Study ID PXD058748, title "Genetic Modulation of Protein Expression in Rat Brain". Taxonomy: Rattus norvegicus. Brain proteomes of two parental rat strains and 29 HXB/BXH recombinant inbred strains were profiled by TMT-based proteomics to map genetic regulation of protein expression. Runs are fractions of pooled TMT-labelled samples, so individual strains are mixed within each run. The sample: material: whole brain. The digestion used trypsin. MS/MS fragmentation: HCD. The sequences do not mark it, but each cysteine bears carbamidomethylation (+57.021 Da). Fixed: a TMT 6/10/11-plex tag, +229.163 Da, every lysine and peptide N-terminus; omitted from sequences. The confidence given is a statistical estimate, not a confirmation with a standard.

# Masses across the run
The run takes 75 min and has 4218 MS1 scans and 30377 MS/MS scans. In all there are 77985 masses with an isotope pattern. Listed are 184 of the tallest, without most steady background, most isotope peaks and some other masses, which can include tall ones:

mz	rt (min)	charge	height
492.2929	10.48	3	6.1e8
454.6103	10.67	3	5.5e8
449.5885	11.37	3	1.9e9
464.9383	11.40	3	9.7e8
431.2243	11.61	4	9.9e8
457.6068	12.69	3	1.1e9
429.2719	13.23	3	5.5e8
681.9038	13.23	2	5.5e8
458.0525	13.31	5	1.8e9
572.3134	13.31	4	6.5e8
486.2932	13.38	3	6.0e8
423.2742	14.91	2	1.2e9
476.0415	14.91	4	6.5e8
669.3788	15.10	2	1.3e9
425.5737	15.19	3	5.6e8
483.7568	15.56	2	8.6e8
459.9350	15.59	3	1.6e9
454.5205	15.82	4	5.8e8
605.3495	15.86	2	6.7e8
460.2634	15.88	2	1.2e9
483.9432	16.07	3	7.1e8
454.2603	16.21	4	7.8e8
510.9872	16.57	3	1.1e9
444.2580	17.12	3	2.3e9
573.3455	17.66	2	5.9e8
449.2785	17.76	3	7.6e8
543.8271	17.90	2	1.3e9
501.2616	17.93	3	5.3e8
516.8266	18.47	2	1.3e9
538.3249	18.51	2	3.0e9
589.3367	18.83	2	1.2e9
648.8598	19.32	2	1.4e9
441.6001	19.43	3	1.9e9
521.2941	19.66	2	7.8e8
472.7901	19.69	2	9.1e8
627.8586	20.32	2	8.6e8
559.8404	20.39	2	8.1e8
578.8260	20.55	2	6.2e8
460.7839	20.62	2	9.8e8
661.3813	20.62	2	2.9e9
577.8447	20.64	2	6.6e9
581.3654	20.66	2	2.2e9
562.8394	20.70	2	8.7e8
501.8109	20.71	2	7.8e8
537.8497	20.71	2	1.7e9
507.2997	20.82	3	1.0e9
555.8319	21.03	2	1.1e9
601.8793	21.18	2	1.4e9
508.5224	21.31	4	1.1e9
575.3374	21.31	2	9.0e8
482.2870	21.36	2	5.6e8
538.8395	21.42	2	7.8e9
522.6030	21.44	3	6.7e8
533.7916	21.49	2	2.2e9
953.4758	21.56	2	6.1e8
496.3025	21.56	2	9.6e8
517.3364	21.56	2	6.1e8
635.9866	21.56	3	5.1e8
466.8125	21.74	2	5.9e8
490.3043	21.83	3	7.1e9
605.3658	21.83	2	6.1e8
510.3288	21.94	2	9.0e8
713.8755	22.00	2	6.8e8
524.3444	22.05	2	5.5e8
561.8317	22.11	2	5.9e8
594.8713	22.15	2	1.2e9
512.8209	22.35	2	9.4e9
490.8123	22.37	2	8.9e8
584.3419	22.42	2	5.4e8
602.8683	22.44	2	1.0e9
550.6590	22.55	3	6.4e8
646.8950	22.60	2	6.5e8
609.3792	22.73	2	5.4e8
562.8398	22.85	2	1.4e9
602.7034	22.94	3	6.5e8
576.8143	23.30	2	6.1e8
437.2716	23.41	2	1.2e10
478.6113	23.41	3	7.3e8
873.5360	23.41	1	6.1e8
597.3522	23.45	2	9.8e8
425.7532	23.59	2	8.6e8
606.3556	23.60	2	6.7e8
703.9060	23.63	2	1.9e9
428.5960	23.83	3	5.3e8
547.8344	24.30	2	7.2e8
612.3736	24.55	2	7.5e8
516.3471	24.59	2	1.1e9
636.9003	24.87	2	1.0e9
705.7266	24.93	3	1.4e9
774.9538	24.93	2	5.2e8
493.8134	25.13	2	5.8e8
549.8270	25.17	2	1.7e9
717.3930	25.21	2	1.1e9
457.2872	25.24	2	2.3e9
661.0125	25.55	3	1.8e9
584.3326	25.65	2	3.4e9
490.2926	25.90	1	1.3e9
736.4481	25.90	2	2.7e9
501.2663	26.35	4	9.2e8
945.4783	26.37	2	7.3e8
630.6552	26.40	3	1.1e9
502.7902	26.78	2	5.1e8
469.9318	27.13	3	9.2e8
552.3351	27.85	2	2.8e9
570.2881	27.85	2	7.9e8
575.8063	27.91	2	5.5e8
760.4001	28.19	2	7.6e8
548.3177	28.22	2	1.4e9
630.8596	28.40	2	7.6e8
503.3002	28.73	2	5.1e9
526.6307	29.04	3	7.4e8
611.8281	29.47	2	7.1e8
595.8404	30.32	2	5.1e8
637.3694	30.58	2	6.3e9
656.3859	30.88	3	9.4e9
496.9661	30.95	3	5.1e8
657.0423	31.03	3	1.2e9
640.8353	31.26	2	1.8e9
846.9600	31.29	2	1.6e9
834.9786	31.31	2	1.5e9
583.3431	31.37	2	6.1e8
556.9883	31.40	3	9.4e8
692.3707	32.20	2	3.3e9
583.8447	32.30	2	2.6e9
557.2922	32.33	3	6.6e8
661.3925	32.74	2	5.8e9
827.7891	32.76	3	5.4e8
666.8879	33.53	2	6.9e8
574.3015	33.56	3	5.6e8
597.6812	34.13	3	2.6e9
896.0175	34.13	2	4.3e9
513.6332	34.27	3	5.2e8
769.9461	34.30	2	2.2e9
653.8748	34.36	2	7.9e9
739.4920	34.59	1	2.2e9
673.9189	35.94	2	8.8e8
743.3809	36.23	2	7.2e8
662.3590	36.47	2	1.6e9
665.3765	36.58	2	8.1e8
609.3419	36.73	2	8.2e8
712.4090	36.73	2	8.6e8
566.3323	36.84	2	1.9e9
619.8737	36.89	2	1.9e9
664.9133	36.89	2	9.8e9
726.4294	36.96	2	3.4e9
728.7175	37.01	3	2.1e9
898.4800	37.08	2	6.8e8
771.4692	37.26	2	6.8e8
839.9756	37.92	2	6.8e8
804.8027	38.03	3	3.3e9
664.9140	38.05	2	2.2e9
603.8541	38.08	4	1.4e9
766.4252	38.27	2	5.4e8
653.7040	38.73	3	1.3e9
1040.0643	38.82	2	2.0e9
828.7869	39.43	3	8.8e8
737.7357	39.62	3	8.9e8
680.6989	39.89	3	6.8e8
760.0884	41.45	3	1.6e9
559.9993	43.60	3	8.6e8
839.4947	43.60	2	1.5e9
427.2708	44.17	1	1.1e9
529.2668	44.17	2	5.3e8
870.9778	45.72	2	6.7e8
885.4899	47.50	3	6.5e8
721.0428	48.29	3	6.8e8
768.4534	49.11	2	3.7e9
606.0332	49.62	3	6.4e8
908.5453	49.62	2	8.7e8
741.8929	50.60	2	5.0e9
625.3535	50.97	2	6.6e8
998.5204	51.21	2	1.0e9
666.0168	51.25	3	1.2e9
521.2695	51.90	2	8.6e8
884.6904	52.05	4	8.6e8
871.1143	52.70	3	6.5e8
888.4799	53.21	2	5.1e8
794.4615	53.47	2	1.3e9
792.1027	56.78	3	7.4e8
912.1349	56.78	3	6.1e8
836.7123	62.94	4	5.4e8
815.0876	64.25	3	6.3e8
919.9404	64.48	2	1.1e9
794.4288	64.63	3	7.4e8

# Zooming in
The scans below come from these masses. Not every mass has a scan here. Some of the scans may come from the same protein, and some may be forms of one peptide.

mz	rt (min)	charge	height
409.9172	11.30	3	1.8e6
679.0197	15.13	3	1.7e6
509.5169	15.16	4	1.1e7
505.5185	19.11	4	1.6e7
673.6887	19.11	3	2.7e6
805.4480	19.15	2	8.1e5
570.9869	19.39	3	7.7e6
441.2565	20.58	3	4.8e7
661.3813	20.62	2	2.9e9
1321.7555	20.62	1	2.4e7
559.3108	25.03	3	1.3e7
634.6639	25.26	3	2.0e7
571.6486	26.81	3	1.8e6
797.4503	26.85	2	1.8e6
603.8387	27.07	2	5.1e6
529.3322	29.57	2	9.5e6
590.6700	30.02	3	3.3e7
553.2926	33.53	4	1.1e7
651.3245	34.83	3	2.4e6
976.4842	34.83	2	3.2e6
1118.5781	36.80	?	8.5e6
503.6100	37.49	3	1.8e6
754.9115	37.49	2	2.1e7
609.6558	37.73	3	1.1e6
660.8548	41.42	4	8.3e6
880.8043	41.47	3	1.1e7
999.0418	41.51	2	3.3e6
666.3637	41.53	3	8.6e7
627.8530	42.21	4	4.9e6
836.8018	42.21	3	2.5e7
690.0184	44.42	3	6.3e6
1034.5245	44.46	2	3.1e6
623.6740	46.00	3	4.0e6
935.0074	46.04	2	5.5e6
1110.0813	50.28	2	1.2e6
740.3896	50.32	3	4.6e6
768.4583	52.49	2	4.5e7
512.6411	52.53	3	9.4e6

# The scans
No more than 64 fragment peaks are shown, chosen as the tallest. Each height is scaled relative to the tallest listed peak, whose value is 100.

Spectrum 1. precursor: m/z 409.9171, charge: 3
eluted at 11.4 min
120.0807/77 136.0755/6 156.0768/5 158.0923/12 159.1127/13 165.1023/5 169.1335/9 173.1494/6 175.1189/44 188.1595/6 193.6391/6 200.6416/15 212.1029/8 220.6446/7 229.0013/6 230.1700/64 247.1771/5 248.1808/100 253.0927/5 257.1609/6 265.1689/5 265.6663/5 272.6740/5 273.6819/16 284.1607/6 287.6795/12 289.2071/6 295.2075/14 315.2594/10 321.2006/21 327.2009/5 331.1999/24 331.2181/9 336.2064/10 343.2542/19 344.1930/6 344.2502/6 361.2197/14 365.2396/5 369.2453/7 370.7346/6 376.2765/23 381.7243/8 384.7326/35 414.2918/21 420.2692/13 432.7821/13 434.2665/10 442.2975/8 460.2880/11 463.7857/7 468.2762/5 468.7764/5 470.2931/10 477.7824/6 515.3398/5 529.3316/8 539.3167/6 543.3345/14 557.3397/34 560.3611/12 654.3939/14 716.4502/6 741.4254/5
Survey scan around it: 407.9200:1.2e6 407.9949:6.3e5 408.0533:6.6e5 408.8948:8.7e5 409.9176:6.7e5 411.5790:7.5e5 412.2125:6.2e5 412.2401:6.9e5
ID: RTSPPVSVR, 0.99
Source protein: Syntaphilin (Snph, B5DF41)
Matched peaks: y1-NH3 at 158.09; y1 at 175.12; b1(2+) at 193.64; intact tag at 230.17; y2-NH3 at 257.16; internal PVS at 284.16; b3(2+) at 287.68; b4-H2O(2+) at 327.20; b4(2+) at 336.21; y3-NH3 at 344.19; y3 at 361.22; b5(2+) at 384.73; b6(2+) at 434.27; y4 at 460.29; b7-H2O(2+) at 468.78; b2-NH3 at 470.29; b7(2+) at 477.78; y5 at 557.34; y6 at 654.39; y7 at 741.43

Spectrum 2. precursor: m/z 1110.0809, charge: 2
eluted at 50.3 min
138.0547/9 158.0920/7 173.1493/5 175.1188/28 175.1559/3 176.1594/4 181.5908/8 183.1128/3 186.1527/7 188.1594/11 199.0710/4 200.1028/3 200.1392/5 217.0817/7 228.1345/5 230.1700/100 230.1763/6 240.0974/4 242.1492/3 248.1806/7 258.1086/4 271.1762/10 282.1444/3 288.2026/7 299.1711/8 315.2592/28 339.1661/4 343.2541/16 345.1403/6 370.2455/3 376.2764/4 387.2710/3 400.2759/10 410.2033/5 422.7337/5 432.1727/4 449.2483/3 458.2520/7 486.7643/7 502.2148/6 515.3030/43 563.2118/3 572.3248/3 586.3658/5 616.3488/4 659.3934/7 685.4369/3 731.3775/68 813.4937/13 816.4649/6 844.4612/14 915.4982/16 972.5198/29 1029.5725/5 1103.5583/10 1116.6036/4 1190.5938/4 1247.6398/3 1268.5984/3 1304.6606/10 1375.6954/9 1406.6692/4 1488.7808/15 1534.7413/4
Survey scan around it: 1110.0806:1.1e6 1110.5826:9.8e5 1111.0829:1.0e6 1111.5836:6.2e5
ID: IGDTDLAGMSSEQVAQVLR, 0.99
Source protein: Multiple PDZ domain protein (Mpdz, O55164)
Matched peaks: y1-NH3 at 158.09; y1 at 175.12; internal DT-H2O at 199.07; internal AQ at 200.10; internal QV-CO at 200.14; internal DT at 217.08; internal QV at 228.13; intact tag at 230.17; internal EQ-H2O at 240.10; internal LAG at 242.15; internal EQ at 258.11; y2-NH3 at 271.18; y2 at 288.20; internal QVA at 299.17; a1 at 315.26; b1 at 343.25; internal SEQ at 345.14; y3-NH3 at 370.25; y3 at 387.27; b2 at 400.28; internal SSEQ at 432.17; b3 at 515.30; y5 at 586.37; b4 at 616.35; y6 at 685.44; b5 at 731.38; y7 at 813.49; a6 at 816.46; b6 at 844.46; b7 at 915.50; b8 at 972.52; y9 at 1029.57; b9 at 1103.56; y10 at 1116.60; b10 at 1190.59; y11 at 1247.64; y12 at 1304.66; y13 at 1375.70; b12 at 1406.67; y14 at 1488.78

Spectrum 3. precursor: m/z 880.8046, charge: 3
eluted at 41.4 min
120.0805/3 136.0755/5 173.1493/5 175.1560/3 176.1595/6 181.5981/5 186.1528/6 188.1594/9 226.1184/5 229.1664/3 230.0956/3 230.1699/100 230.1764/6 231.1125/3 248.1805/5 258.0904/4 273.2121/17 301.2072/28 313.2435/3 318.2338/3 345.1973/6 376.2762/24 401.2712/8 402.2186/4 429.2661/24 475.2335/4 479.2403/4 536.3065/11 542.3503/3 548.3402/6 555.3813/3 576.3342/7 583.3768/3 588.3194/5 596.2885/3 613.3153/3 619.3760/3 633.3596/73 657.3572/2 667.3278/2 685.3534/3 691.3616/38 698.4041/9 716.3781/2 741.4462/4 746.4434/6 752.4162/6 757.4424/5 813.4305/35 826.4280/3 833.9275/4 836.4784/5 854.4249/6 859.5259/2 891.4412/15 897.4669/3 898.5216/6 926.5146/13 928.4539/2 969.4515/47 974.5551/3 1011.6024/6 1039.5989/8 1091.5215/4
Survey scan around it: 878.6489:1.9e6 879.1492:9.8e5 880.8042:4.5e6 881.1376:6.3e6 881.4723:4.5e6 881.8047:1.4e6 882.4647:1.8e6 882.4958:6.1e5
ID: AQFDYDPQKDDLIPCK, 0.99
Source protein: 55 kDa erythrocyte membrane protein (Mpp1, Q6F6B2)
Matched peaks: Imm-F at 120.08; Imm-Y at 136.08; internal PQ at 226.12; internal PC-CO at 230.10; intact tag at 230.17; internal PC at 258.09; a1 at 273.21; b1 at 301.21; y1 at 376.28; a2 at 401.27; b2 at 429.27; y2 at 536.31; a3 at 548.34; b3 at 576.33; internal PQK at 583.38; internal KDD at 588.32; y3 at 633.36; b4 at 691.36; internal DPQK at 698.40; internal QKDD at 716.38; y4 at 746.44; internal PQKDD at 813.43; a5 at 826.43; b10(2+) at 833.93; y10(2+) at 836.48; b5 at 854.42; y5 at 859.53; b11(2+) at 891.44; internal PQKDDL at 926.51; b6 at 969.45; y6 at 974.56

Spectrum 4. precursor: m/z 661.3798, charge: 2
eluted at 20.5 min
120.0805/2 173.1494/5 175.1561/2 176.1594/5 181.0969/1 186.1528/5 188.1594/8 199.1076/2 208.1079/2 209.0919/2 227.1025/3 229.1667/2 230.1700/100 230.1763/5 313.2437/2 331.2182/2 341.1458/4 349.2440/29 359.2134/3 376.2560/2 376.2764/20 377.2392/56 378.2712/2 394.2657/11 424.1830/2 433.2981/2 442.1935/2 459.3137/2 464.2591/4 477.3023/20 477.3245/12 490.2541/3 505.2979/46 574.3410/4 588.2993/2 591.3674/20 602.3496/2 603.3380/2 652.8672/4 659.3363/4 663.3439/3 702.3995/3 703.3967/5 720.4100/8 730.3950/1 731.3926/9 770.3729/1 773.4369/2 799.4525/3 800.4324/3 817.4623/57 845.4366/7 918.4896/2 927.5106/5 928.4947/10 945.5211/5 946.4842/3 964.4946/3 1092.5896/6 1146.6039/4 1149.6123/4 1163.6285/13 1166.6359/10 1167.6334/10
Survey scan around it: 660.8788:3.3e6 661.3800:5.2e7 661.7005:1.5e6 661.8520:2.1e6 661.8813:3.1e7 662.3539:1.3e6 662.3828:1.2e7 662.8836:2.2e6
ID: FQPENTK, 0.99
Source protein: Glia-derived nexin (Serpine2, P07092)
Matched peaks: Imm-F at 120.08; internal PE-CO at 199.11; internal PE-H2O at 209.09; internal PE at 227.10; intact tag at 230.17; internal PEN at 341.15; a1 at 349.24; y1 at 376.28; b1 at 377.24; internal PENT at 442.19; y2-H2O at 459.31; y6-H2O(2+) at 464.26; a2 at 477.30; y2 at 477.32; b2 at 505.30; y3-NH3 at 574.34; y3 at 591.37; b3 at 602.35; precursor-NH3(2+) at 652.87; y4-H2O at 702.40; a4 at 703.40; y4 at 720.41; b4 at 731.39; y5-H2O at 799.45; y5-NH3 at 800.43; y5 at 817.46; b5 at 845.44; a6 at 918.49; y6-H2O at 927.51; y6-NH3 at 928.49; y6 at 945.52; b6 at 946.48

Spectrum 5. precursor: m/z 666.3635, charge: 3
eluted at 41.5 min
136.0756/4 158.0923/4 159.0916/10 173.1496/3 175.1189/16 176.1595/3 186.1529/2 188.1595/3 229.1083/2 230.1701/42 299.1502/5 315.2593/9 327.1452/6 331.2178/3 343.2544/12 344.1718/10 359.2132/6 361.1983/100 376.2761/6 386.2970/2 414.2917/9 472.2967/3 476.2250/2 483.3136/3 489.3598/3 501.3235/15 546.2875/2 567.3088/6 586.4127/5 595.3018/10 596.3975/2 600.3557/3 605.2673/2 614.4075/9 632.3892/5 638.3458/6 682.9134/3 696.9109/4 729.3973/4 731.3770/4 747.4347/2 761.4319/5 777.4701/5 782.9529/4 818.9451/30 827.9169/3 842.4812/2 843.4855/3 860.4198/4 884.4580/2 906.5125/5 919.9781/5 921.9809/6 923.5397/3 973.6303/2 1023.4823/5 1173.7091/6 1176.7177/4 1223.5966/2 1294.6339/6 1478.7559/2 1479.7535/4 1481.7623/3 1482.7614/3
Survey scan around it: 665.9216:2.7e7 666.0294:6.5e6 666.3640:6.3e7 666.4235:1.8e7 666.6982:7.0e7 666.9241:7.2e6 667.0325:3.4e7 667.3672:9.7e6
ID: LASIYEKEEDWR, 0.99
Source protein: COP9 signalosome complex subunit 4 (Cops4, Q68FS2)
Matched peaks: Imm-Y at 136.08; y1-NH3 at 158.09; Imm-W at 159.09; y1 at 175.12; intact tag at 230.17; a1 at 315.26; b1 at 343.25; y2-NH3 at 344.17; y2 at 361.20; a2 at 386.30; b2 at 414.29; y3 at 476.23; b3-H2O at 483.31; b3 at 501.32; y6(2+) at 546.29; a4 at 586.41; b4-H2O at 596.40; y4 at 605.27; b4 at 614.41; b7(2+) at 632.39; b8(2+) at 696.91; internal KEED at 731.38; b9(2+) at 761.43; b5 at 777.47; b10(2+) at 818.95; y11(2+) at 827.92; b6 at 906.51; y9-H2O at 1478.76; y9-H2O iso1 at 1479.75

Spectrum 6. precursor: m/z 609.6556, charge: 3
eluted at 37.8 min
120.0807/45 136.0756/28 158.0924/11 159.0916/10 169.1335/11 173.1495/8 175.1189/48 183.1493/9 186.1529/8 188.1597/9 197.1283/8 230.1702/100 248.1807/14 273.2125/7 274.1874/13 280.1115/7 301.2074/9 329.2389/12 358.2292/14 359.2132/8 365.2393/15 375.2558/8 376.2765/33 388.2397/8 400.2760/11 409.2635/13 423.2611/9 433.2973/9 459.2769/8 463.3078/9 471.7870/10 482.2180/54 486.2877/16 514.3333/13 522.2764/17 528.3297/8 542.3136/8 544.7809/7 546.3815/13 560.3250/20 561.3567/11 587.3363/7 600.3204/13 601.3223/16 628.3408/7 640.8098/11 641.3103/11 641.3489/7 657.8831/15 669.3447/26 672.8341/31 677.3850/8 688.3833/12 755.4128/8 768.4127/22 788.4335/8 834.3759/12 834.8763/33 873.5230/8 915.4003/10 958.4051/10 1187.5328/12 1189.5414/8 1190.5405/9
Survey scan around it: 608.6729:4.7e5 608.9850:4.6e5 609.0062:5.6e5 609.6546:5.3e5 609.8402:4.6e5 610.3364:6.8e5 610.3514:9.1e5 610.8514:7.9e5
ID: YEFVVTSGSPVAADR, 0.90
Source protein: Folliculin (Flcn, Q76JQ2)
Matched peaks: Imm-F at 120.08; Imm-Y at 136.08; y1-NH3 at 158.09; y1 at 175.12; intact tag at 230.17; a1 at 365.24; b2 at 522.28; y6 at 628.34; a3 at 641.35; b3 at 669.34; b4 at 768.41

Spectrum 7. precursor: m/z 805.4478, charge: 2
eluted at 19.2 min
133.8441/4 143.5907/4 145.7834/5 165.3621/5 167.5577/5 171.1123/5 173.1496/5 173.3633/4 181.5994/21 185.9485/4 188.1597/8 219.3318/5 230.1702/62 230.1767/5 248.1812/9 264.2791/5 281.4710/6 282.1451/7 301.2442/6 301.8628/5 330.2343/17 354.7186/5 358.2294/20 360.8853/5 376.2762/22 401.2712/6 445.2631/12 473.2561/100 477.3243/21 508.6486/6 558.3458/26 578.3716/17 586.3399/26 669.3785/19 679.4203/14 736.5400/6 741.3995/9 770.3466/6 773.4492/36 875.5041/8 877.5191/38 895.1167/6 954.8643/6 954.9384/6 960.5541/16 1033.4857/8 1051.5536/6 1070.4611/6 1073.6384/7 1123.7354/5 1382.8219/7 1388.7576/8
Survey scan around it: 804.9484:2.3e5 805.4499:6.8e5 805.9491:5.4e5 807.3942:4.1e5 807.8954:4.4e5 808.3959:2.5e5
ID: QDIM(ox)PTTTTK, 0.99
Source protein: Stonin-2 (Ston2, D4AB66)
Matched peaks: intact tag at 230.17; a1 at 330.23; b1 at 358.23; y1 at 376.28; a2 at 445.26; b2 at 473.26; y2 at 477.32; a3 at 558.35; y3 at 578.37; b3 at 586.34; b4-CH4SO at 669.38; y4 at 679.42; precursor-CH4SO(2+) at 773.45; y6 at 877.52; y7-CH4SO at 960.55; y8-CH4SO at 1073.64

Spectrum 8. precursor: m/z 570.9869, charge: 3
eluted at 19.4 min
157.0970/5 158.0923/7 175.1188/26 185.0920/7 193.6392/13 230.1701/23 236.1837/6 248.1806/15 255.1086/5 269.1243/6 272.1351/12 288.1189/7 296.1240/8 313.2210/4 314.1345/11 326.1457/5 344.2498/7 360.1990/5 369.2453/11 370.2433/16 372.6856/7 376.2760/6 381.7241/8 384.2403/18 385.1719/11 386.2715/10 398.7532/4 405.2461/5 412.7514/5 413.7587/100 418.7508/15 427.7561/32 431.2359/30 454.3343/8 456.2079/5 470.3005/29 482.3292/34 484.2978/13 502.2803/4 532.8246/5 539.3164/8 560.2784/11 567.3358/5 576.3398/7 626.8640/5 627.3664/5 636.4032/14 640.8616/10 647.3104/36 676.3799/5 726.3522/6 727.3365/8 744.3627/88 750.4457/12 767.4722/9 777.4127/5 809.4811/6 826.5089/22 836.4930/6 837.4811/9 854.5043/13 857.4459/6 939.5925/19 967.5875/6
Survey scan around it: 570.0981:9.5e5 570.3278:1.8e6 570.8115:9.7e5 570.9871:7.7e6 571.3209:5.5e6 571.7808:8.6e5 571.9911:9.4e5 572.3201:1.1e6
ID: RLPGNSLPSEAANR, 0.99
Source protein: Trafficking protein particle complex subunit 9 (Trappc9, D3ZJK6)
Matched peaks: internal PS-CO at 157.10; y1-NH3 at 158.09; y1 at 175.12; internal PS at 185.09; b1(2+) at 193.64; intact tag at 230.17; internal PGN at 269.12; y2-NH3 at 272.14; internal SEA at 288.12; internal PSE-H2O at 296.12; internal PSE at 314.13; y3 at 360.20; y7(2+) at 372.69; b5(2+) at 384.24; internal PSEA at 385.17; b1 at 386.27; b6-H2O(2+) at 418.75; b6(2+) at 427.76; y4 at 431.24; internal PSEAA at 456.21; b2-NH3 at 482.33; b7(2+) at 484.30; b8(2+) at 532.82; y5 at 560.28; b9-H2O(2+) at 567.34; b9(2+) at 576.34; b4-NH3 at 636.40; b10(2+) at 640.86; y6 at 647.31; b11(2+) at 676.38; y7-H2O at 726.35; y7-NH3 at 727.34; y7 at 744.36; b5-NH3 at 750.45; b5 at 767.47; a6 at 826.51; b6-H2O at 836.49; b6-NH3 at 837.48; b6 at 854.50; y8 at 857.45; a7 at 939.59; b7 at 967.59

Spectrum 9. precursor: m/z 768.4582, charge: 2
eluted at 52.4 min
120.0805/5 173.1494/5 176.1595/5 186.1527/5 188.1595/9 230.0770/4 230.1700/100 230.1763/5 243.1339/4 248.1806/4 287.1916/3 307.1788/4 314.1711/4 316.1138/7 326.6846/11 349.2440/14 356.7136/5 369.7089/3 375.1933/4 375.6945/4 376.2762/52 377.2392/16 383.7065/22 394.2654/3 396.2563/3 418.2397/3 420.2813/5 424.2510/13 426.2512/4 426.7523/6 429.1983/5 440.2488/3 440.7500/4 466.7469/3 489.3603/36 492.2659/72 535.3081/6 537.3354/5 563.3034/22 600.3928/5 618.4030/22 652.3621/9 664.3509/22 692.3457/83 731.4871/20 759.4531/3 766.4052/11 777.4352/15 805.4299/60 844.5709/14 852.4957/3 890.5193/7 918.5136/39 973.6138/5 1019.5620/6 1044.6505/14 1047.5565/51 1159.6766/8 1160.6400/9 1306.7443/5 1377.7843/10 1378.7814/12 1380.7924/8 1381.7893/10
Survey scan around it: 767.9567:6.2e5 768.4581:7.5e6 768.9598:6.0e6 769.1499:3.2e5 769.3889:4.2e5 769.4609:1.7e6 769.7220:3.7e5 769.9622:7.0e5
ID: FDAELLEIK, 0.99
Source protein: RWD domain-containing protein 1 (Rwdd1, Q99ND9)
Matched peaks: Imm-F at 120.08; intact tag at 230.17; internal EL at 243.13; internal AEL at 314.17; internal DAE at 316.11; a1 at 349.24; y1 at 376.28; b1 at 377.24; internal DAEL at 429.20; y2 at 489.36; b2 at 492.27; a3 at 535.31; b3 at 563.30; y3-H2O at 600.39; y3 at 618.40; a4 at 664.35; b4 at 692.35; y4 at 731.49; precursor-H2O(2+) at 759.45; a5 at 777.44; b5 at 805.43; y5 at 844.57; a6 at 890.52; b6 at 918.51; y6 at 973.61; a7 at 1019.56; y7 at 1044.65; b7 at 1047.56; y8 at 1159.68; b8 at 1160.64

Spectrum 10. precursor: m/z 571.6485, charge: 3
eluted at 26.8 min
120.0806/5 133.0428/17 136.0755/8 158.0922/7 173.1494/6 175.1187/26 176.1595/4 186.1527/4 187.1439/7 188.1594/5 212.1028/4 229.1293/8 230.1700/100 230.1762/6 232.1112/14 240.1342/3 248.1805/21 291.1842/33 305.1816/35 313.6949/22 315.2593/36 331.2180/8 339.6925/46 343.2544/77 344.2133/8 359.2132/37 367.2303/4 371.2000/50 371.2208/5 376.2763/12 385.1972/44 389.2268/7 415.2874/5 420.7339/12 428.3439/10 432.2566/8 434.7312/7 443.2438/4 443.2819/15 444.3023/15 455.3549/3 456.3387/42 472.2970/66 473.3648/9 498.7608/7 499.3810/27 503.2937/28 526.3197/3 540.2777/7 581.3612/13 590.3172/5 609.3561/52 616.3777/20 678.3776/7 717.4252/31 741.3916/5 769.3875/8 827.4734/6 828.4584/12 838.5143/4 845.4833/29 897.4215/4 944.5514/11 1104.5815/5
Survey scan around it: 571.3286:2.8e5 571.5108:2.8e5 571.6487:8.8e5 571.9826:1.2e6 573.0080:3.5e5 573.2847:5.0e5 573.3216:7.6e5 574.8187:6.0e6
ID: EIHCVQTIASVAR, 0.99
Source protein: GATOR2 complex protein WDR24 (Wdr24, A0A8I6AND7)
Matched peaks: Imm-C(cam) at 133.04; y1-NH3 at 158.09; y1 at 175.12; y2-NH3 at 229.13; intact tag at 230.17; b3(2+) at 305.18; a1 at 331.22; b1 at 359.21; b4(2+) at 385.20; y4 at 432.26; b5(2+) at 434.73; a2 at 444.30; b2 at 472.30; b6(2+) at 498.76; y5 at 503.29; b7-H2O(2+) at 540.28; a3 at 581.36; b3 at 609.36; y6 at 616.38; y7 at 717.43; a4 at 741.39; b4 at 769.39; y8-H2O at 827.47; y8-NH3 at 828.46; y8 at 845.48; y9 at 944.55; y10 at 1104.58

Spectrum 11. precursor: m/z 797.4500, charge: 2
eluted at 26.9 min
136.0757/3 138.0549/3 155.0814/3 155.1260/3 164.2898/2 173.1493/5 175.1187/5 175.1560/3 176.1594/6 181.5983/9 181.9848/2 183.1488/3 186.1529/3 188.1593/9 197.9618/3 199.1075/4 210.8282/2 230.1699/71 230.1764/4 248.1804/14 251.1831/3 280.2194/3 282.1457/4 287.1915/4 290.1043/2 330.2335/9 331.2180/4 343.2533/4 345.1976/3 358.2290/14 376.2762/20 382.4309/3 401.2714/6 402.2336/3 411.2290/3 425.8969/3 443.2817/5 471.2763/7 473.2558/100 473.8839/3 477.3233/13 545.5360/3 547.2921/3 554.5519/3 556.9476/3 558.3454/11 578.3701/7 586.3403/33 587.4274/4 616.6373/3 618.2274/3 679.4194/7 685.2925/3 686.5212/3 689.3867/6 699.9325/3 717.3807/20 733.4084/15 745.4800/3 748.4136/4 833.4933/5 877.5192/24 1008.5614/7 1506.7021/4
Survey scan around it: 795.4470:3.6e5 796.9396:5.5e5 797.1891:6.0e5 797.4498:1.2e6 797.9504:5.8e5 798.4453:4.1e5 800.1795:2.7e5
Relative to scan 7, the neutral mass is about 16.00 Da lighter. Recurring here: that scan's b1, b2, b3, y1, y2, y3, y4 and y6.
ID: QDIMPTTTTK, 0.99
Source protein: Stonin-2 (Ston2, D4AB66)
Matched peaks: internal PT at 199.11; intact tag at 230.17; a1 at 330.23; b1 at 358.23; y1 at 376.28; b2 at 473.26; y2 at 477.32; a3 at 558.35; y3 at 578.37; b3 at 586.34; y4 at 679.42; a4 at 689.39; b4 at 717.38; y6 at 877.52; y7 at 1008.56

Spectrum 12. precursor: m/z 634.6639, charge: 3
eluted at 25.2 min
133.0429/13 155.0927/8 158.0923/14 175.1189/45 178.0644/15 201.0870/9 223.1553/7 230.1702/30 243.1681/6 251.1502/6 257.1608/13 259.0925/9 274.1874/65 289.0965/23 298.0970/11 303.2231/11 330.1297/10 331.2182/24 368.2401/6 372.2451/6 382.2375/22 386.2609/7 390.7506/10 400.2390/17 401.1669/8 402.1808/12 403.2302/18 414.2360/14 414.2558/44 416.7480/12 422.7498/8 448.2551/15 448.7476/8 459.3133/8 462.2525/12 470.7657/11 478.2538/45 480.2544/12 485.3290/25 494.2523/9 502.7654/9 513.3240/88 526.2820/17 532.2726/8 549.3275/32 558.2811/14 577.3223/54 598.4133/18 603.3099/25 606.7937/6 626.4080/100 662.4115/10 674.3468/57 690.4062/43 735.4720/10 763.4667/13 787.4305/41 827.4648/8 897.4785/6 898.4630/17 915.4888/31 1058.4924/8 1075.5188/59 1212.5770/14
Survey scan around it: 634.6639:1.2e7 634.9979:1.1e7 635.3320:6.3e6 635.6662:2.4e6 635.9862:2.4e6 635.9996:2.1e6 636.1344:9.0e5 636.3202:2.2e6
ID: TM(ox)VLHCQLAAEEVR, 0.99
Source protein: C2CD2-like (C2cd2l, F7EUW3)
Matched peaks: Imm-C(cam) at 133.04; y1-NH3 at 158.09; y1 at 175.12; internal AE at 201.09; internal LH-CO at 223.16; intact tag at 230.17; internal LH at 251.15; y2-NH3 at 257.16; internal EE at 259.09; y2 at 274.19; internal CQ at 289.10; internal HC at 298.10; a1 at 303.22; internal AEE at 330.13; b1 at 331.22; internal AAEE at 401.17; internal CQL at 402.18; y3 at 403.23; b5(2+) at 414.24; b2-CH4SO at 414.26; b2 at 478.25; b6(2+) at 494.25; b3-CH4SO at 513.32; y4 at 532.27; a3 at 549.33; b7(2+) at 558.28; b3 at 577.32; y5 at 603.31; y10(2+) at 606.79; b4-CH4SO at 626.41; a4 at 662.41; y6 at 674.35; b4 at 690.41; b5-CH4SO at 763.47; y7 at 787.43; b5 at 827.46; y8-H2O at 897.48; y8-NH3 at 898.46; y8 at 915.49; y9-NH3 at 1058.49; y9 at 1075.52; y10 at 1212.58

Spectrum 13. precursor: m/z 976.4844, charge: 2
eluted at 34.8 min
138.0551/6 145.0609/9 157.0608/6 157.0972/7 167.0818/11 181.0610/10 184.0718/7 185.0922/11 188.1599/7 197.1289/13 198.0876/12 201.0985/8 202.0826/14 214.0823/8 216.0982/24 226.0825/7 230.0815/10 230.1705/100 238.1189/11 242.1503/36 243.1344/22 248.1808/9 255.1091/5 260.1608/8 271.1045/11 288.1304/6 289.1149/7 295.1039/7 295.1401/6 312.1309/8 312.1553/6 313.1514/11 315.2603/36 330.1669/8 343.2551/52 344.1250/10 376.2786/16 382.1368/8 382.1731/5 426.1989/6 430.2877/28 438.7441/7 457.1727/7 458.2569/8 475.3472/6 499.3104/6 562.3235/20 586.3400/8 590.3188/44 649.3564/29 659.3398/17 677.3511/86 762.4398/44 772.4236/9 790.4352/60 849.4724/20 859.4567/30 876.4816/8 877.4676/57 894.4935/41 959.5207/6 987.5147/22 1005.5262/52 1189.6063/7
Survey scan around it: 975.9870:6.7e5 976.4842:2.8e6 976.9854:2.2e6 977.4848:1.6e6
ID: ISCSLSQPSAGSSGGSQL, 0.99
Source protein: Syntaphilin (Snph, B5DF41)
Matched peaks: internal GS at 145.06; internal PS-CO at 157.10; internal PS-H2O at 167.08; internal SGG-H2O at 184.07; internal PS at 185.09; internal SQ-H2O at 198.09; internal SGG at 202.08; internal SQ at 216.10; intact tag at 230.17; y2-H2O at 242.15; y2-NH3 at 243.13; y2 at 260.16; internal GSSG at 289.11; internal SQP-H2O at 295.14; internal SQP at 313.15; a1 at 315.26; y3-NH3 at 330.17; b1 at 343.26; b2 at 430.29; a3 at 562.32; b3 at 590.32; a4 at 649.36; b4-H2O at 659.34; b4 at 677.35; a5 at 762.44; b5-H2O at 772.42; b5 at 790.44; a6 at 849.47; b6-H2O at 859.46; b6 at 877.47; b7-H2O at 987.51; b7 at 1005.53; b9 at 1189.61

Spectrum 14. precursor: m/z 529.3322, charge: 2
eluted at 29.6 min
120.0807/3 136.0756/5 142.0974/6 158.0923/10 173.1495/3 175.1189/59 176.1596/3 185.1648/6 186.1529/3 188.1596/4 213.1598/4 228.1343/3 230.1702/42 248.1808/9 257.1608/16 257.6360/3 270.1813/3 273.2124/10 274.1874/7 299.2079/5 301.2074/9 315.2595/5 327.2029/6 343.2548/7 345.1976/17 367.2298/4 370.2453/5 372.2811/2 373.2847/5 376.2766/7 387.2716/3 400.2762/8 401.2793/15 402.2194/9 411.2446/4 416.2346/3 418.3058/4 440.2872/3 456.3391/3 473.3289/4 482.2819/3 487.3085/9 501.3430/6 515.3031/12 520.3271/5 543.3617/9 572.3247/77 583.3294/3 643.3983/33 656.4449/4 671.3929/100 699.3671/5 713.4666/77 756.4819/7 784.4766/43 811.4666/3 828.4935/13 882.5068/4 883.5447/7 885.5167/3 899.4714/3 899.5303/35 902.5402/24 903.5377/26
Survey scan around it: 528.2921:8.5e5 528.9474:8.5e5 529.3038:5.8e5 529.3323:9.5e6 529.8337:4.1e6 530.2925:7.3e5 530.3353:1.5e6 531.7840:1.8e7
ID: DGLGVIVR, 0.99
Source protein: Multiple PDZ domain protein (Mpdz, O55164)
Matched peaks: y1-NH3 at 158.09; y1 at 175.12; internal VI-CO at 185.16; internal VI at 213.16; internal GLG at 228.13; intact tag at 230.17; y2-NH3 at 257.16; internal LGV at 270.18; y2 at 274.19; internal GLGV at 327.20; b1 at 345.20; y3-NH3 at 370.25; y3 at 387.27; b2 at 402.22; a3 at 487.31; b3 at 515.30; precursor-H2O(2+) at 520.33; y5 at 543.36; b4 at 572.32; a5 at 643.40; y6 at 656.44; b5 at 671.39; y7 at 713.47; a6 at 756.48; b6 at 784.48; b7 at 883.54

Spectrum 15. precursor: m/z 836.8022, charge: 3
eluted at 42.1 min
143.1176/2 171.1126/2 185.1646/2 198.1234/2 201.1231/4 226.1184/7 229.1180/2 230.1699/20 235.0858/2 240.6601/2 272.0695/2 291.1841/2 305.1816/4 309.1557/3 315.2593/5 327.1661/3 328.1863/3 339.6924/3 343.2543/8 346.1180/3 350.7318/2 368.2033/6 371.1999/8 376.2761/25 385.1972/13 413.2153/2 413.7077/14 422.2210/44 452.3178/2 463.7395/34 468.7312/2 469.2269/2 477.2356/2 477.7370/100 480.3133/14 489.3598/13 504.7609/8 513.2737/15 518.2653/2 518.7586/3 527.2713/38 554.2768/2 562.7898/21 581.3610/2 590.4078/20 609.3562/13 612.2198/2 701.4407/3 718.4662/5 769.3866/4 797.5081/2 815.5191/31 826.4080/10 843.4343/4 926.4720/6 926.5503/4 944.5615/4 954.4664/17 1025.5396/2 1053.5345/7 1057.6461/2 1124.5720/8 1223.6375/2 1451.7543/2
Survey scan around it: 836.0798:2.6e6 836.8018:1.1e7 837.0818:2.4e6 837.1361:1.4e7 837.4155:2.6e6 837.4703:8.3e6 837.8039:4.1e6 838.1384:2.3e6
ID: IHECGQVAVLDIEPQTLK, 0.99
Source protein: 55 kDa erythrocyte membrane protein (Mpp1, Q6F6B2)
Matched peaks: internal VA-CO at 143.12; internal VA at 171.11; internal PQ-CO at 198.12; internal LD-CO at 201.12; internal PQ at 226.12; internal LD at 229.12; intact tag at 230.17; b2(2+) at 240.66; b3(2+) at 305.18; internal PQT-H2O at 309.16; a1 at 315.26; internal PQT at 327.17; internal VLD at 328.19; b1 at 343.25; internal CGQ at 346.12; y4-H2O(2+) at 350.73; y1 at 376.28; b4(2+) at 385.20; b5(2+) at 413.71; a2 at 452.32; b6-H2O(2+) at 468.73; b6-NH3(2+) at 469.23; b6(2+) at 477.74; b2 at 480.31; y2 at 489.36; b7-H2O(2+) at 518.27; b7-NH3(2+) at 518.76; b7(2+) at 527.27; b8-NH3(2+) at 554.28; b8(2+) at 562.79; a3 at 581.36; y3 at 590.41; b3 at 609.36; y4-NH3 at 701.44; y4 at 718.47; b4 at 769.39; y5-H2O at 797.51; y5 at 815.52; b5 at 826.41; a6 at 926.47; y6-H2O at 926.55; y6 at 944.56; b6 at 954.47; a7 at 1025.54; b7 at 1053.53; y7 at 1057.65; b8 at 1124.57; b9 at 1223.64; b11 at 1451.75

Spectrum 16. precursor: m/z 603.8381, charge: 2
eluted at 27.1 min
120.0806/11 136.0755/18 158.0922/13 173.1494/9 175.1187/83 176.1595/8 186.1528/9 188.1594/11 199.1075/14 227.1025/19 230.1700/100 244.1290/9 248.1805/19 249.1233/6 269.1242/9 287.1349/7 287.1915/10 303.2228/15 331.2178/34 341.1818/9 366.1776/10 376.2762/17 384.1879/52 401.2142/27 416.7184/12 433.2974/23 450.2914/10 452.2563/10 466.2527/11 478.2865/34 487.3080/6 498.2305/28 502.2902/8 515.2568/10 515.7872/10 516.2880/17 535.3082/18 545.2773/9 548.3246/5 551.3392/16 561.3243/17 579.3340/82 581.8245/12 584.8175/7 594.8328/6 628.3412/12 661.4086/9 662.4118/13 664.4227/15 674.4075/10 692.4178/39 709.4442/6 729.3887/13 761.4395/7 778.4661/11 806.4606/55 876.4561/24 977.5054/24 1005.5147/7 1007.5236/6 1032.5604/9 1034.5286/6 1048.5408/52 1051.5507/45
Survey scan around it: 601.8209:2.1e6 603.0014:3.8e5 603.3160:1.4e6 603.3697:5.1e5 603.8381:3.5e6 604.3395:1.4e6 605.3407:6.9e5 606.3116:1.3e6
ID: TFTINPER, 0.99
Source protein: FRY like transcription coactivator (Fryl, D3ZQY4)
Matched peaks: Imm-F at 120.08; y1-NH3 at 158.09; y1 at 175.12; internal PE-CO at 199.11; internal PE at 227.10; intact tag at 230.17; internal FT at 249.12; y2-NH3 at 287.13; a1 at 303.22; b1 at 331.22; y3-NH3 at 384.19; y3 at 401.21; a2 at 450.29; b2 at 478.29; y4-NH3 at 498.23; y4 at 515.26; a3 at 551.34; b3-H2O at 561.32; b3 at 579.33; precursor-H2O(2+) at 594.83; y5 at 628.34; a4 at 664.42; b4-H2O at 674.41; b4 at 692.42; y6 at 729.39; a5 at 778.47; b5 at 806.46; y7 at 876.46; b7 at 1032.56

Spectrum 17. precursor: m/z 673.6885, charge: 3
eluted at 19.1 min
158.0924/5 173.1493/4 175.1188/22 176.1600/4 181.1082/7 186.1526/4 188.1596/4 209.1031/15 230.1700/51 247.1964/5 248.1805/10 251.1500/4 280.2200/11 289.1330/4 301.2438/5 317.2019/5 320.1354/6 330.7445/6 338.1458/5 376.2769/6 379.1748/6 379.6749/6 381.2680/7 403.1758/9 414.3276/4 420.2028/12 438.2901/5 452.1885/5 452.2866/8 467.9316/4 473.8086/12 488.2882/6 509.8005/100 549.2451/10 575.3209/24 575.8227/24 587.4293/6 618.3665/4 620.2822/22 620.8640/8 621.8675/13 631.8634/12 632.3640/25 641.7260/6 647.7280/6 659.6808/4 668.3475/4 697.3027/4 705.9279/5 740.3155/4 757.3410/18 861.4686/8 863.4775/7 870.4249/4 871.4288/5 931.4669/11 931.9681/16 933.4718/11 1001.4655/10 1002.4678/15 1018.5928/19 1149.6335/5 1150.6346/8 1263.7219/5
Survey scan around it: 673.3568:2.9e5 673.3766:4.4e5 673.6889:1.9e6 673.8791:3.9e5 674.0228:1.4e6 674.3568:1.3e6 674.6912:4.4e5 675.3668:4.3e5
ID: KTTNDMIHAENMR, 0.99
Source protein: Moesin (Msn, O35763)
Matched peaks: y1-NH3 at 158.09; y1 at 175.12; internal HA-CO at 181.11; internal HA at 209.10; intact tag at 230.17; internal IH at 251.15; y2-NH3 at 289.13; internal HAE-H2O at 320.14; internal HAE at 338.15; y6(2+) at 379.17; y3-NH3 at 403.18; y3 at 420.20; internal HAEN at 452.19; b4(2+) at 452.29; b5(2+) at 509.80; y4 at 549.25; b6(2+) at 575.32; b6(2+) iso1 at 575.82; b1 at 587.43; y5 at 620.28; b7(2+) at 631.86; y6-NH3 at 740.32; y6 at 757.34; y7 at 870.42; y8 at 1001.47; b5 at 1018.59; b6 at 1149.63

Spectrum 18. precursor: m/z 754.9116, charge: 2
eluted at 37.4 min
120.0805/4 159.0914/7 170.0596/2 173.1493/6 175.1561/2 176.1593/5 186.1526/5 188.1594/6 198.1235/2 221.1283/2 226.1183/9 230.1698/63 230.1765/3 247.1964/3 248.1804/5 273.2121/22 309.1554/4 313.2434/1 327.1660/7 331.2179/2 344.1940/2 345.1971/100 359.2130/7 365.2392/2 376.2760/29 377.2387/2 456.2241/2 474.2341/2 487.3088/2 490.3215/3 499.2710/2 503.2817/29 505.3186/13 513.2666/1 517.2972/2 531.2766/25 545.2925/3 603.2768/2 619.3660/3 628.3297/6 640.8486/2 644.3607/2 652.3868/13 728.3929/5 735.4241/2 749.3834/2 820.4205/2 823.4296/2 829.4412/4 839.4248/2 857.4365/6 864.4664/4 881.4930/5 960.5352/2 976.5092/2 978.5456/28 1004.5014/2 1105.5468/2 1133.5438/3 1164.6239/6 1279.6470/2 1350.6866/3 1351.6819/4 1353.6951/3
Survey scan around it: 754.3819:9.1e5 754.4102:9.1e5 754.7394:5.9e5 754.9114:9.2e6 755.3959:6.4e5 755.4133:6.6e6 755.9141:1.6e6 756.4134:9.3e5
ID: DWPQTFEK, 0.99
Source protein: Trafficking protein particle complex subunit 9 (Trappc9, D3ZJK6)
Matched peaks: Imm-F at 120.08; Imm-W at 159.09; internal PQ-CO at 198.12; internal PQ at 226.12; intact tag at 230.17; internal PQT-H2O at 309.16; internal PQT at 327.17; b1 at 345.20; y1 at 376.28; internal PQTF at 474.23; y2-H2O at 487.31; a2 at 503.28; y2 at 505.32; b2-H2O at 513.27; b2 at 531.28; internal PQTFE at 603.28; b3 at 628.33; y3 at 652.39; y4-H2O at 735.42; a5 at 829.44; b5-H2O at 839.42; b5 at 857.44; y5-NH3 at 864.47; y5 at 881.49; y6-H2O at 960.54; a6 at 976.51; y6 at 978.55; b6 at 1004.50; a7 at 1105.55; b7 at 1133.54; y7 at 1164.62

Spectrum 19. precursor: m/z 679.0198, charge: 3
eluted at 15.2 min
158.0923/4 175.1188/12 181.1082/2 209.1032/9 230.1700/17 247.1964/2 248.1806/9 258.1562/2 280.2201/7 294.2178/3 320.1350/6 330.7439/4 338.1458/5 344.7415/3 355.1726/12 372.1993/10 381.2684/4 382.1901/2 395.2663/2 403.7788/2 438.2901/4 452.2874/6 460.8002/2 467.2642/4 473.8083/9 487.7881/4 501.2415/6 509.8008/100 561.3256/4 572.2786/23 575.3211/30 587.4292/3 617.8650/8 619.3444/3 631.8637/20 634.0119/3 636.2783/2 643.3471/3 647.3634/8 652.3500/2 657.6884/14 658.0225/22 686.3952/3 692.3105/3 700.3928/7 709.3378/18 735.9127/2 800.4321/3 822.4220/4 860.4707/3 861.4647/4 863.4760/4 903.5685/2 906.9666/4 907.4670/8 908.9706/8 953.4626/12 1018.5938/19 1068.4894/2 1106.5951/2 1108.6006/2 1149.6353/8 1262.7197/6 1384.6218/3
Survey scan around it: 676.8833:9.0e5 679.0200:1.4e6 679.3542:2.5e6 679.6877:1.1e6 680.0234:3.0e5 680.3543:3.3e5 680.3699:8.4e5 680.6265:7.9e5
Relative to scan 17, the neutral mass is about 15.99 Da heavier. The peaks in common include scan 17's b1, b4(2+), b5, b5(2+), b6, b6(2+), b7(2+) and y1. Moved by the same mass: that scan's y5 to 636.28.
ID: KTTNDMIHAENM(ox)R, 0.99
Source protein: Moesin (Msn, O35763)
Matched peaks: y1-NH3 at 158.09; y1 at 175.12; internal HA-CO at 181.11; internal HA at 209.10; intact tag at 230.17; y2-CH4SO at 258.16; b1(2+) at 294.22; internal HAE-H2O at 320.14; internal HAE at 338.15; b2(2+) at 344.74; y3-CH4SO at 372.20; internal MIH at 382.19; b3(2+) at 395.27; b4(2+) at 452.29; y4-CH4SO at 501.24; b5(2+) at 509.80; y5-CH4SO at 572.28; b6(2+) at 575.32; b1 at 587.43; b7(2+) at 631.86; y5 at 636.28; precursor-CH4SO(3+) at 657.69; precursor-CH4SO(3+) iso1 at 658.02; b8(2+) at 700.39; y6-CH4SO at 709.34; b9(2+) at 735.91; b10(2+) at 800.43; y7-CH4SO at 822.42; b4 at 903.57; y8-CH4SO at 953.46; b5 at 1018.59; y9-CH4SO at 1068.49; b6 at 1149.64; b7 at 1262.72; y12-CH4SO at 1384.62

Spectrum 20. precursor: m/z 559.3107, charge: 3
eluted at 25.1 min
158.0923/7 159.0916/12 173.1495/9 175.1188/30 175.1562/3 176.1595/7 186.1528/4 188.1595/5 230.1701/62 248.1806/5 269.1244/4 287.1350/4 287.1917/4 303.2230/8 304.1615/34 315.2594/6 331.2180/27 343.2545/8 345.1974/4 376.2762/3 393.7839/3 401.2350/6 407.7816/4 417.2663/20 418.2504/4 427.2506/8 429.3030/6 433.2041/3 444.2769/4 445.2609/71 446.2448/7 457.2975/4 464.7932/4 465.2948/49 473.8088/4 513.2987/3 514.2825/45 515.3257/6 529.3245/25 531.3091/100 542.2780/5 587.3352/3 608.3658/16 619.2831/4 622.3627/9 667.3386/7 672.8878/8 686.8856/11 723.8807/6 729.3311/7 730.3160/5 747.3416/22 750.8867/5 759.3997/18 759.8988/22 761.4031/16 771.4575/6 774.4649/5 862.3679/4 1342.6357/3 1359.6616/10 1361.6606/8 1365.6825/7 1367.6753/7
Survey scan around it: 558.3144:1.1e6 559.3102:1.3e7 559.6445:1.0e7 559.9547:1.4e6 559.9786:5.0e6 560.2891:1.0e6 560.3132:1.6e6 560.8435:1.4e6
ID: LNKDQWEER, 0.99
Source protein: Moesin (Msn, O35763)
Matched peaks: y1-NH3 at 158.09; Imm-W at 159.09; y1 at 175.12; intact tag at 230.17; y2-NH3 at 287.14; y2 at 304.16; a1 at 315.26; b1 at 343.25; b3(2+) at 407.78; a2 at 429.30; y3 at 433.20; b2 at 457.30; b4(2+) at 465.29; b5(2+) at 529.32; internal NKD at 587.34; y4 at 619.28; b6(2+) at 622.36; y8(2+) at 667.34; b7(2+) at 686.89; y5-H2O at 729.33; y5-NH3 at 730.32; y5 at 747.34; y6 at 862.37

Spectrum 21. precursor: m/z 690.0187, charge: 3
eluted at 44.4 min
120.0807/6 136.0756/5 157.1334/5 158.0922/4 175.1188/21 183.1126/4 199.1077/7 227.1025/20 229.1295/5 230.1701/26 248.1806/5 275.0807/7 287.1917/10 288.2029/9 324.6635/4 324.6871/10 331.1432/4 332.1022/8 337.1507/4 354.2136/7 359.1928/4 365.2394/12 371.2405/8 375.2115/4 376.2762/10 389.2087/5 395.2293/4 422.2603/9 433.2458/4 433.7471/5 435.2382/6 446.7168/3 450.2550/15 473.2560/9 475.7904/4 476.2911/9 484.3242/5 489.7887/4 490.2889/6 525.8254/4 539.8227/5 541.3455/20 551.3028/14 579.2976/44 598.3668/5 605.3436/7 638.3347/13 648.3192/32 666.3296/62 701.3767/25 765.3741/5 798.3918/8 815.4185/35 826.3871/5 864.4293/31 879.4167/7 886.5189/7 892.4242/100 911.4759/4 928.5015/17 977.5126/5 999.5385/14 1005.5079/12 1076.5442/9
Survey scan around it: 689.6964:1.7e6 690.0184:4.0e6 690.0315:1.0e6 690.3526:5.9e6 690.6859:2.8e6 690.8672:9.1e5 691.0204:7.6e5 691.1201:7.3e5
ID: GYESPEIALNCGIM(ox)LR, 0.99
Source protein: Calcium binding protein 39 (Cab39, A0A0G2JZH0)
Matched peaks: Imm-Y at 136.08; y1-NH3 at 158.09; y1 at 175.12; internal PE-CO at 199.11; internal PE at 227.10; intact tag at 230.17; internal NC at 275.08; b1 at 287.19; y2 at 288.20; internal CGI at 331.14; internal NCG at 332.10; y3-CH4SO at 371.24; a2 at 422.26; y3 at 435.24; b2 at 450.26; y4-CH4SO at 484.32; y5-CH4SO at 541.35; a3 at 551.30; b3 at 579.30; y5 at 605.34; a4 at 638.33; b4-H2O at 648.32; b4 at 666.33; y6-CH4SO at 701.38; y6 at 765.37; y7-CH4SO at 815.42; a6 at 864.43; y7 at 879.42; b6 at 892.42; y8-CH4SO at 928.50; a7 at 977.51; y9-CH4SO at 999.54; b7 at 1005.51; b8 at 1076.54

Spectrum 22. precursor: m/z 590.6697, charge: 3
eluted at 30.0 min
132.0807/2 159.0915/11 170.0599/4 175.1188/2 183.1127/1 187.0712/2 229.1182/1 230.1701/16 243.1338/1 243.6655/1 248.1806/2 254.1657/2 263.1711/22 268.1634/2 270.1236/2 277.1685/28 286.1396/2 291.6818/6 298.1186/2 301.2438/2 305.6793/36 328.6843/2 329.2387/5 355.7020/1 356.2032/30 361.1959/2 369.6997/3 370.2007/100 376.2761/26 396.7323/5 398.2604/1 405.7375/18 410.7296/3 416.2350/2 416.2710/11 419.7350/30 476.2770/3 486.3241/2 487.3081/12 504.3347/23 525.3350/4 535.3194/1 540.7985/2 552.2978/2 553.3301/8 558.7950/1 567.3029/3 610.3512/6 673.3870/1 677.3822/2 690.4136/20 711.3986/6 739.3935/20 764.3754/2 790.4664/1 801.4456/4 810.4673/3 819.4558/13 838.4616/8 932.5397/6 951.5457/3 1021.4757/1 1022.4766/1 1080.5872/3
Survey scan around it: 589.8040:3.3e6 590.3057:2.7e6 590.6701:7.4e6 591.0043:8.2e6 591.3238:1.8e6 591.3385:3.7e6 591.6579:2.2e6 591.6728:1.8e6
ID: VSHGEVLEWQK, 0.99
Source protein: Arsenite-resistance protein 2 (Srrt, A0A8I6AM26)
Matched peaks: Imm-W at 159.09; internal GE at 187.07; internal EV at 229.12; intact tag at 230.17; internal LE at 243.13; b3-H2O(2+) at 268.16; b3(2+) at 277.17; internal GEV at 286.14; a1 at 301.24; b4(2+) at 305.68; b1 at 329.24; b5-H2O(2+) at 361.20; b5(2+) at 370.20; y1 at 376.28; b2-H2O at 398.26; b6-H2O(2+) at 410.73; b2 at 416.27; b6(2+) at 419.74; b7(2+) at 476.28; y2-H2O at 486.32; y2-NH3 at 487.31; y2 at 504.33; a3 at 525.34; b3-H2O at 535.32; b8(2+) at 540.80; b3 at 553.33; b4 at 610.35; y3-NH3 at 673.39; y3 at 690.41; a5 at 711.40; b5 at 739.39; y4-H2O at 801.45; a6 at 810.47; y4 at 819.46; b6 at 838.46; y5 at 932.54; b7 at 951.55; b8 at 1080.59

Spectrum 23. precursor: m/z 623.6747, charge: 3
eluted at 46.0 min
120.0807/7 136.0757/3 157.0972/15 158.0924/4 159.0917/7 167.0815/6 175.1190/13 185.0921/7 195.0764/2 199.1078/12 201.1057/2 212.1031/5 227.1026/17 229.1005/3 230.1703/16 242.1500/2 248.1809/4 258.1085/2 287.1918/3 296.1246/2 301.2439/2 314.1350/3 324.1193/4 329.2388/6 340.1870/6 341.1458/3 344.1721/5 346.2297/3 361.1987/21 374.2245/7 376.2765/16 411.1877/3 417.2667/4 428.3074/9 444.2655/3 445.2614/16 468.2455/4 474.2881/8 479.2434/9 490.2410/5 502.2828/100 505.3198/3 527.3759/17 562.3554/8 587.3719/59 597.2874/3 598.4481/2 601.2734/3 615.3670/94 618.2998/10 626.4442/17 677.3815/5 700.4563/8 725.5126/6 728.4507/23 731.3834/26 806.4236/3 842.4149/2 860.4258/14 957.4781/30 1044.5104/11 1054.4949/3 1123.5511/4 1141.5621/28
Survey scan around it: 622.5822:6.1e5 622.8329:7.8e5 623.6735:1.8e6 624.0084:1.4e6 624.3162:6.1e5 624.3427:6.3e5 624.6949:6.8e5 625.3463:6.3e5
ID: GSAGLLPSPELQEWR, 0.99
Source protein: 55 kDa erythrocyte membrane protein (Mpp1, Q6F6B2)
Matched peaks: internal PS-CO at 157.10; y1-NH3 at 158.09; Imm-W at 159.09; internal PS-H2O at 167.08; y1 at 175.12; internal PS at 185.09; internal PE-CO at 199.11; internal PE at 227.10; intact tag at 230.17; internal LQ at 242.15; internal QE at 258.11; b1 at 287.19; internal SPE-H2O at 296.12; internal SPE at 314.14; internal PEL at 340.19; y2-NH3 at 344.17; a2 at 346.23; y2 at 361.20; b2 at 374.22; internal PSPE at 411.19; a3 at 417.27; b3 at 445.26; internal PELQ at 468.25; a4 at 474.29; y7(2+) at 479.24; y3 at 490.24; b4 at 502.28; a5 at 587.37; internal PELQE at 597.29; y4-NH3 at 601.27; b5 at 615.37; y4 at 618.30; a6 at 700.46; b6 at 728.45; y5 at 731.38; y6-H2O at 842.41; y6 at 860.43; y7 at 957.48; y8 at 1044.51; y9-H2O at 1123.55; y9 at 1141.56

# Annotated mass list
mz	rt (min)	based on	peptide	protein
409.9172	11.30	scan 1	RTSPPVSVR	Snph
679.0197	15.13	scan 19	KTTNDMIHAENM(ox)R	Msn
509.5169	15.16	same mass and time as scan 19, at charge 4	KTTNDMIHAENM(ox)R	Msn
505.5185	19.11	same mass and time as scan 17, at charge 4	KTTNDMIHAENMR	Msn
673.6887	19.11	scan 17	KTTNDMIHAENMR	Msn
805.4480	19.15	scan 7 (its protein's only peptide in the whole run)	QDIM(ox)PTTTTK	Ston2 (rests on one peptide)
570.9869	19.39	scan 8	RLPGNSLPSEAANR	Trappc9
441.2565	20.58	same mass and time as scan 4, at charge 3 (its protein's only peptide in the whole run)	FQPENTK	Serpine2 (rests on one peptide)
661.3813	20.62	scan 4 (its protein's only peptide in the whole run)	FQPENTK	Serpine2 (rests on one peptide)
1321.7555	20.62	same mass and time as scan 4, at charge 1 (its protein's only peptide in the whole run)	FQPENTK	Serpine2 (rests on one peptide)
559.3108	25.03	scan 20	LNKDQWEER	Msn
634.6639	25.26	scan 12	TM(ox)VLHCQLAAEEVR	C2cd2l
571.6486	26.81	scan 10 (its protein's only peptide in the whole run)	EIHCVQTIASVAR	Wdr24 (rests on one peptide)
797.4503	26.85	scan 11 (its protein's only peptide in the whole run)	QDIMPTTTTK	Ston2 (rests on one peptide)
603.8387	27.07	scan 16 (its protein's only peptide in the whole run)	TFTINPER	Fryl (rests on one peptide)
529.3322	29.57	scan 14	DGLGVIVR	Mpdz
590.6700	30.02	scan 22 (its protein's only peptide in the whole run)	VSHGEVLEWQK	Srrt (rests on one peptide)
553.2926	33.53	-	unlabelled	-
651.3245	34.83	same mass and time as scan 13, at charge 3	ISCSLSQPSAGSSGGSQL	Snph
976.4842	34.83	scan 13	ISCSLSQPSAGSSGGSQL	Snph
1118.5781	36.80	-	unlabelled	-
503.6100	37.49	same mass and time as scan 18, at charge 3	DWPQTFEK	Trappc9
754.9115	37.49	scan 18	DWPQTFEK	Trappc9
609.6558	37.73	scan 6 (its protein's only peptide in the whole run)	YEFVVTSGSPVAADR	Flcn (rests on one peptide)
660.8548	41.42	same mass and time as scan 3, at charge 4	AQFDYDPQKDDLIPCK	Mpp1
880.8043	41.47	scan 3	AQFDYDPQKDDLIPCK	Mpp1
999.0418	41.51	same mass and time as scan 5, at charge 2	LASIYEKEEDWR	Cops4
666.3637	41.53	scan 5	LASIYEKEEDWR	Cops4
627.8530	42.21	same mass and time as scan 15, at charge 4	IHECGQVAVLDIEPQTLK	Mpp1
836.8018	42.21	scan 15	IHECGQVAVLDIEPQTLK	Mpp1
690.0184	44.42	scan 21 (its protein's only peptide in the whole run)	GYESPEIALNCGIM(ox)LR	Cab39 (rests on one peptide)
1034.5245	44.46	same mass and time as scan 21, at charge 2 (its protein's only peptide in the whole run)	GYESPEIALNCGIM(ox)LR	Cab39 (rests on one peptide)
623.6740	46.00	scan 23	GSAGLLPSPELQEWR	Mpp1
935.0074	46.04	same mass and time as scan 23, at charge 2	GSAGLLPSPELQEWR	Mpp1
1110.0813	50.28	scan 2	IGDTDLAGMSSEQVAQVLR	Mpdz
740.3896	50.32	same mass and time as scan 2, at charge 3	IGDTDLAGMSSEQVAQVLR	Mpdz
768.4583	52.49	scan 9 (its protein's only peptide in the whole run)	FDAELLEIK	Rwdd1 (rests on one peptide)
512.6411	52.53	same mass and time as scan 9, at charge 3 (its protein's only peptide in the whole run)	FDAELLEIK	Rwdd1 (rests on one peptide)

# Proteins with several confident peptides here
- Scans 1 and 13: 2 peptides of Syntaphilin (Snph, B5DF41). These scans cover residues 18-26 and 487-504 of its 504 residues.
- Scans 2 and 14: 2 peptides of Multiple PDZ domain protein (Mpdz, O55164). These scans cover residues 306-324 and 1014-1021 of its 2054 residues.
- Scans 3, 15 and 23: 3 peptides of 55 kDa erythrocyte membrane protein (Mpp1, Q6F6B2). These scans cover residues 166-181, 214-228 and 370-387 of its 467 residues.
- Scans 8 and 18: 2 peptides of Trafficking protein particle complex subunit 9 (Trappc9, D3ZJK6). These scans cover residues 91-98 and 270-283 of its 925 residues.
- Scans 17, 19 and 20: 2 peptides of Moesin (Msn, O35763). These scans cover residues 163-171 and 538-550 of its 577 residues.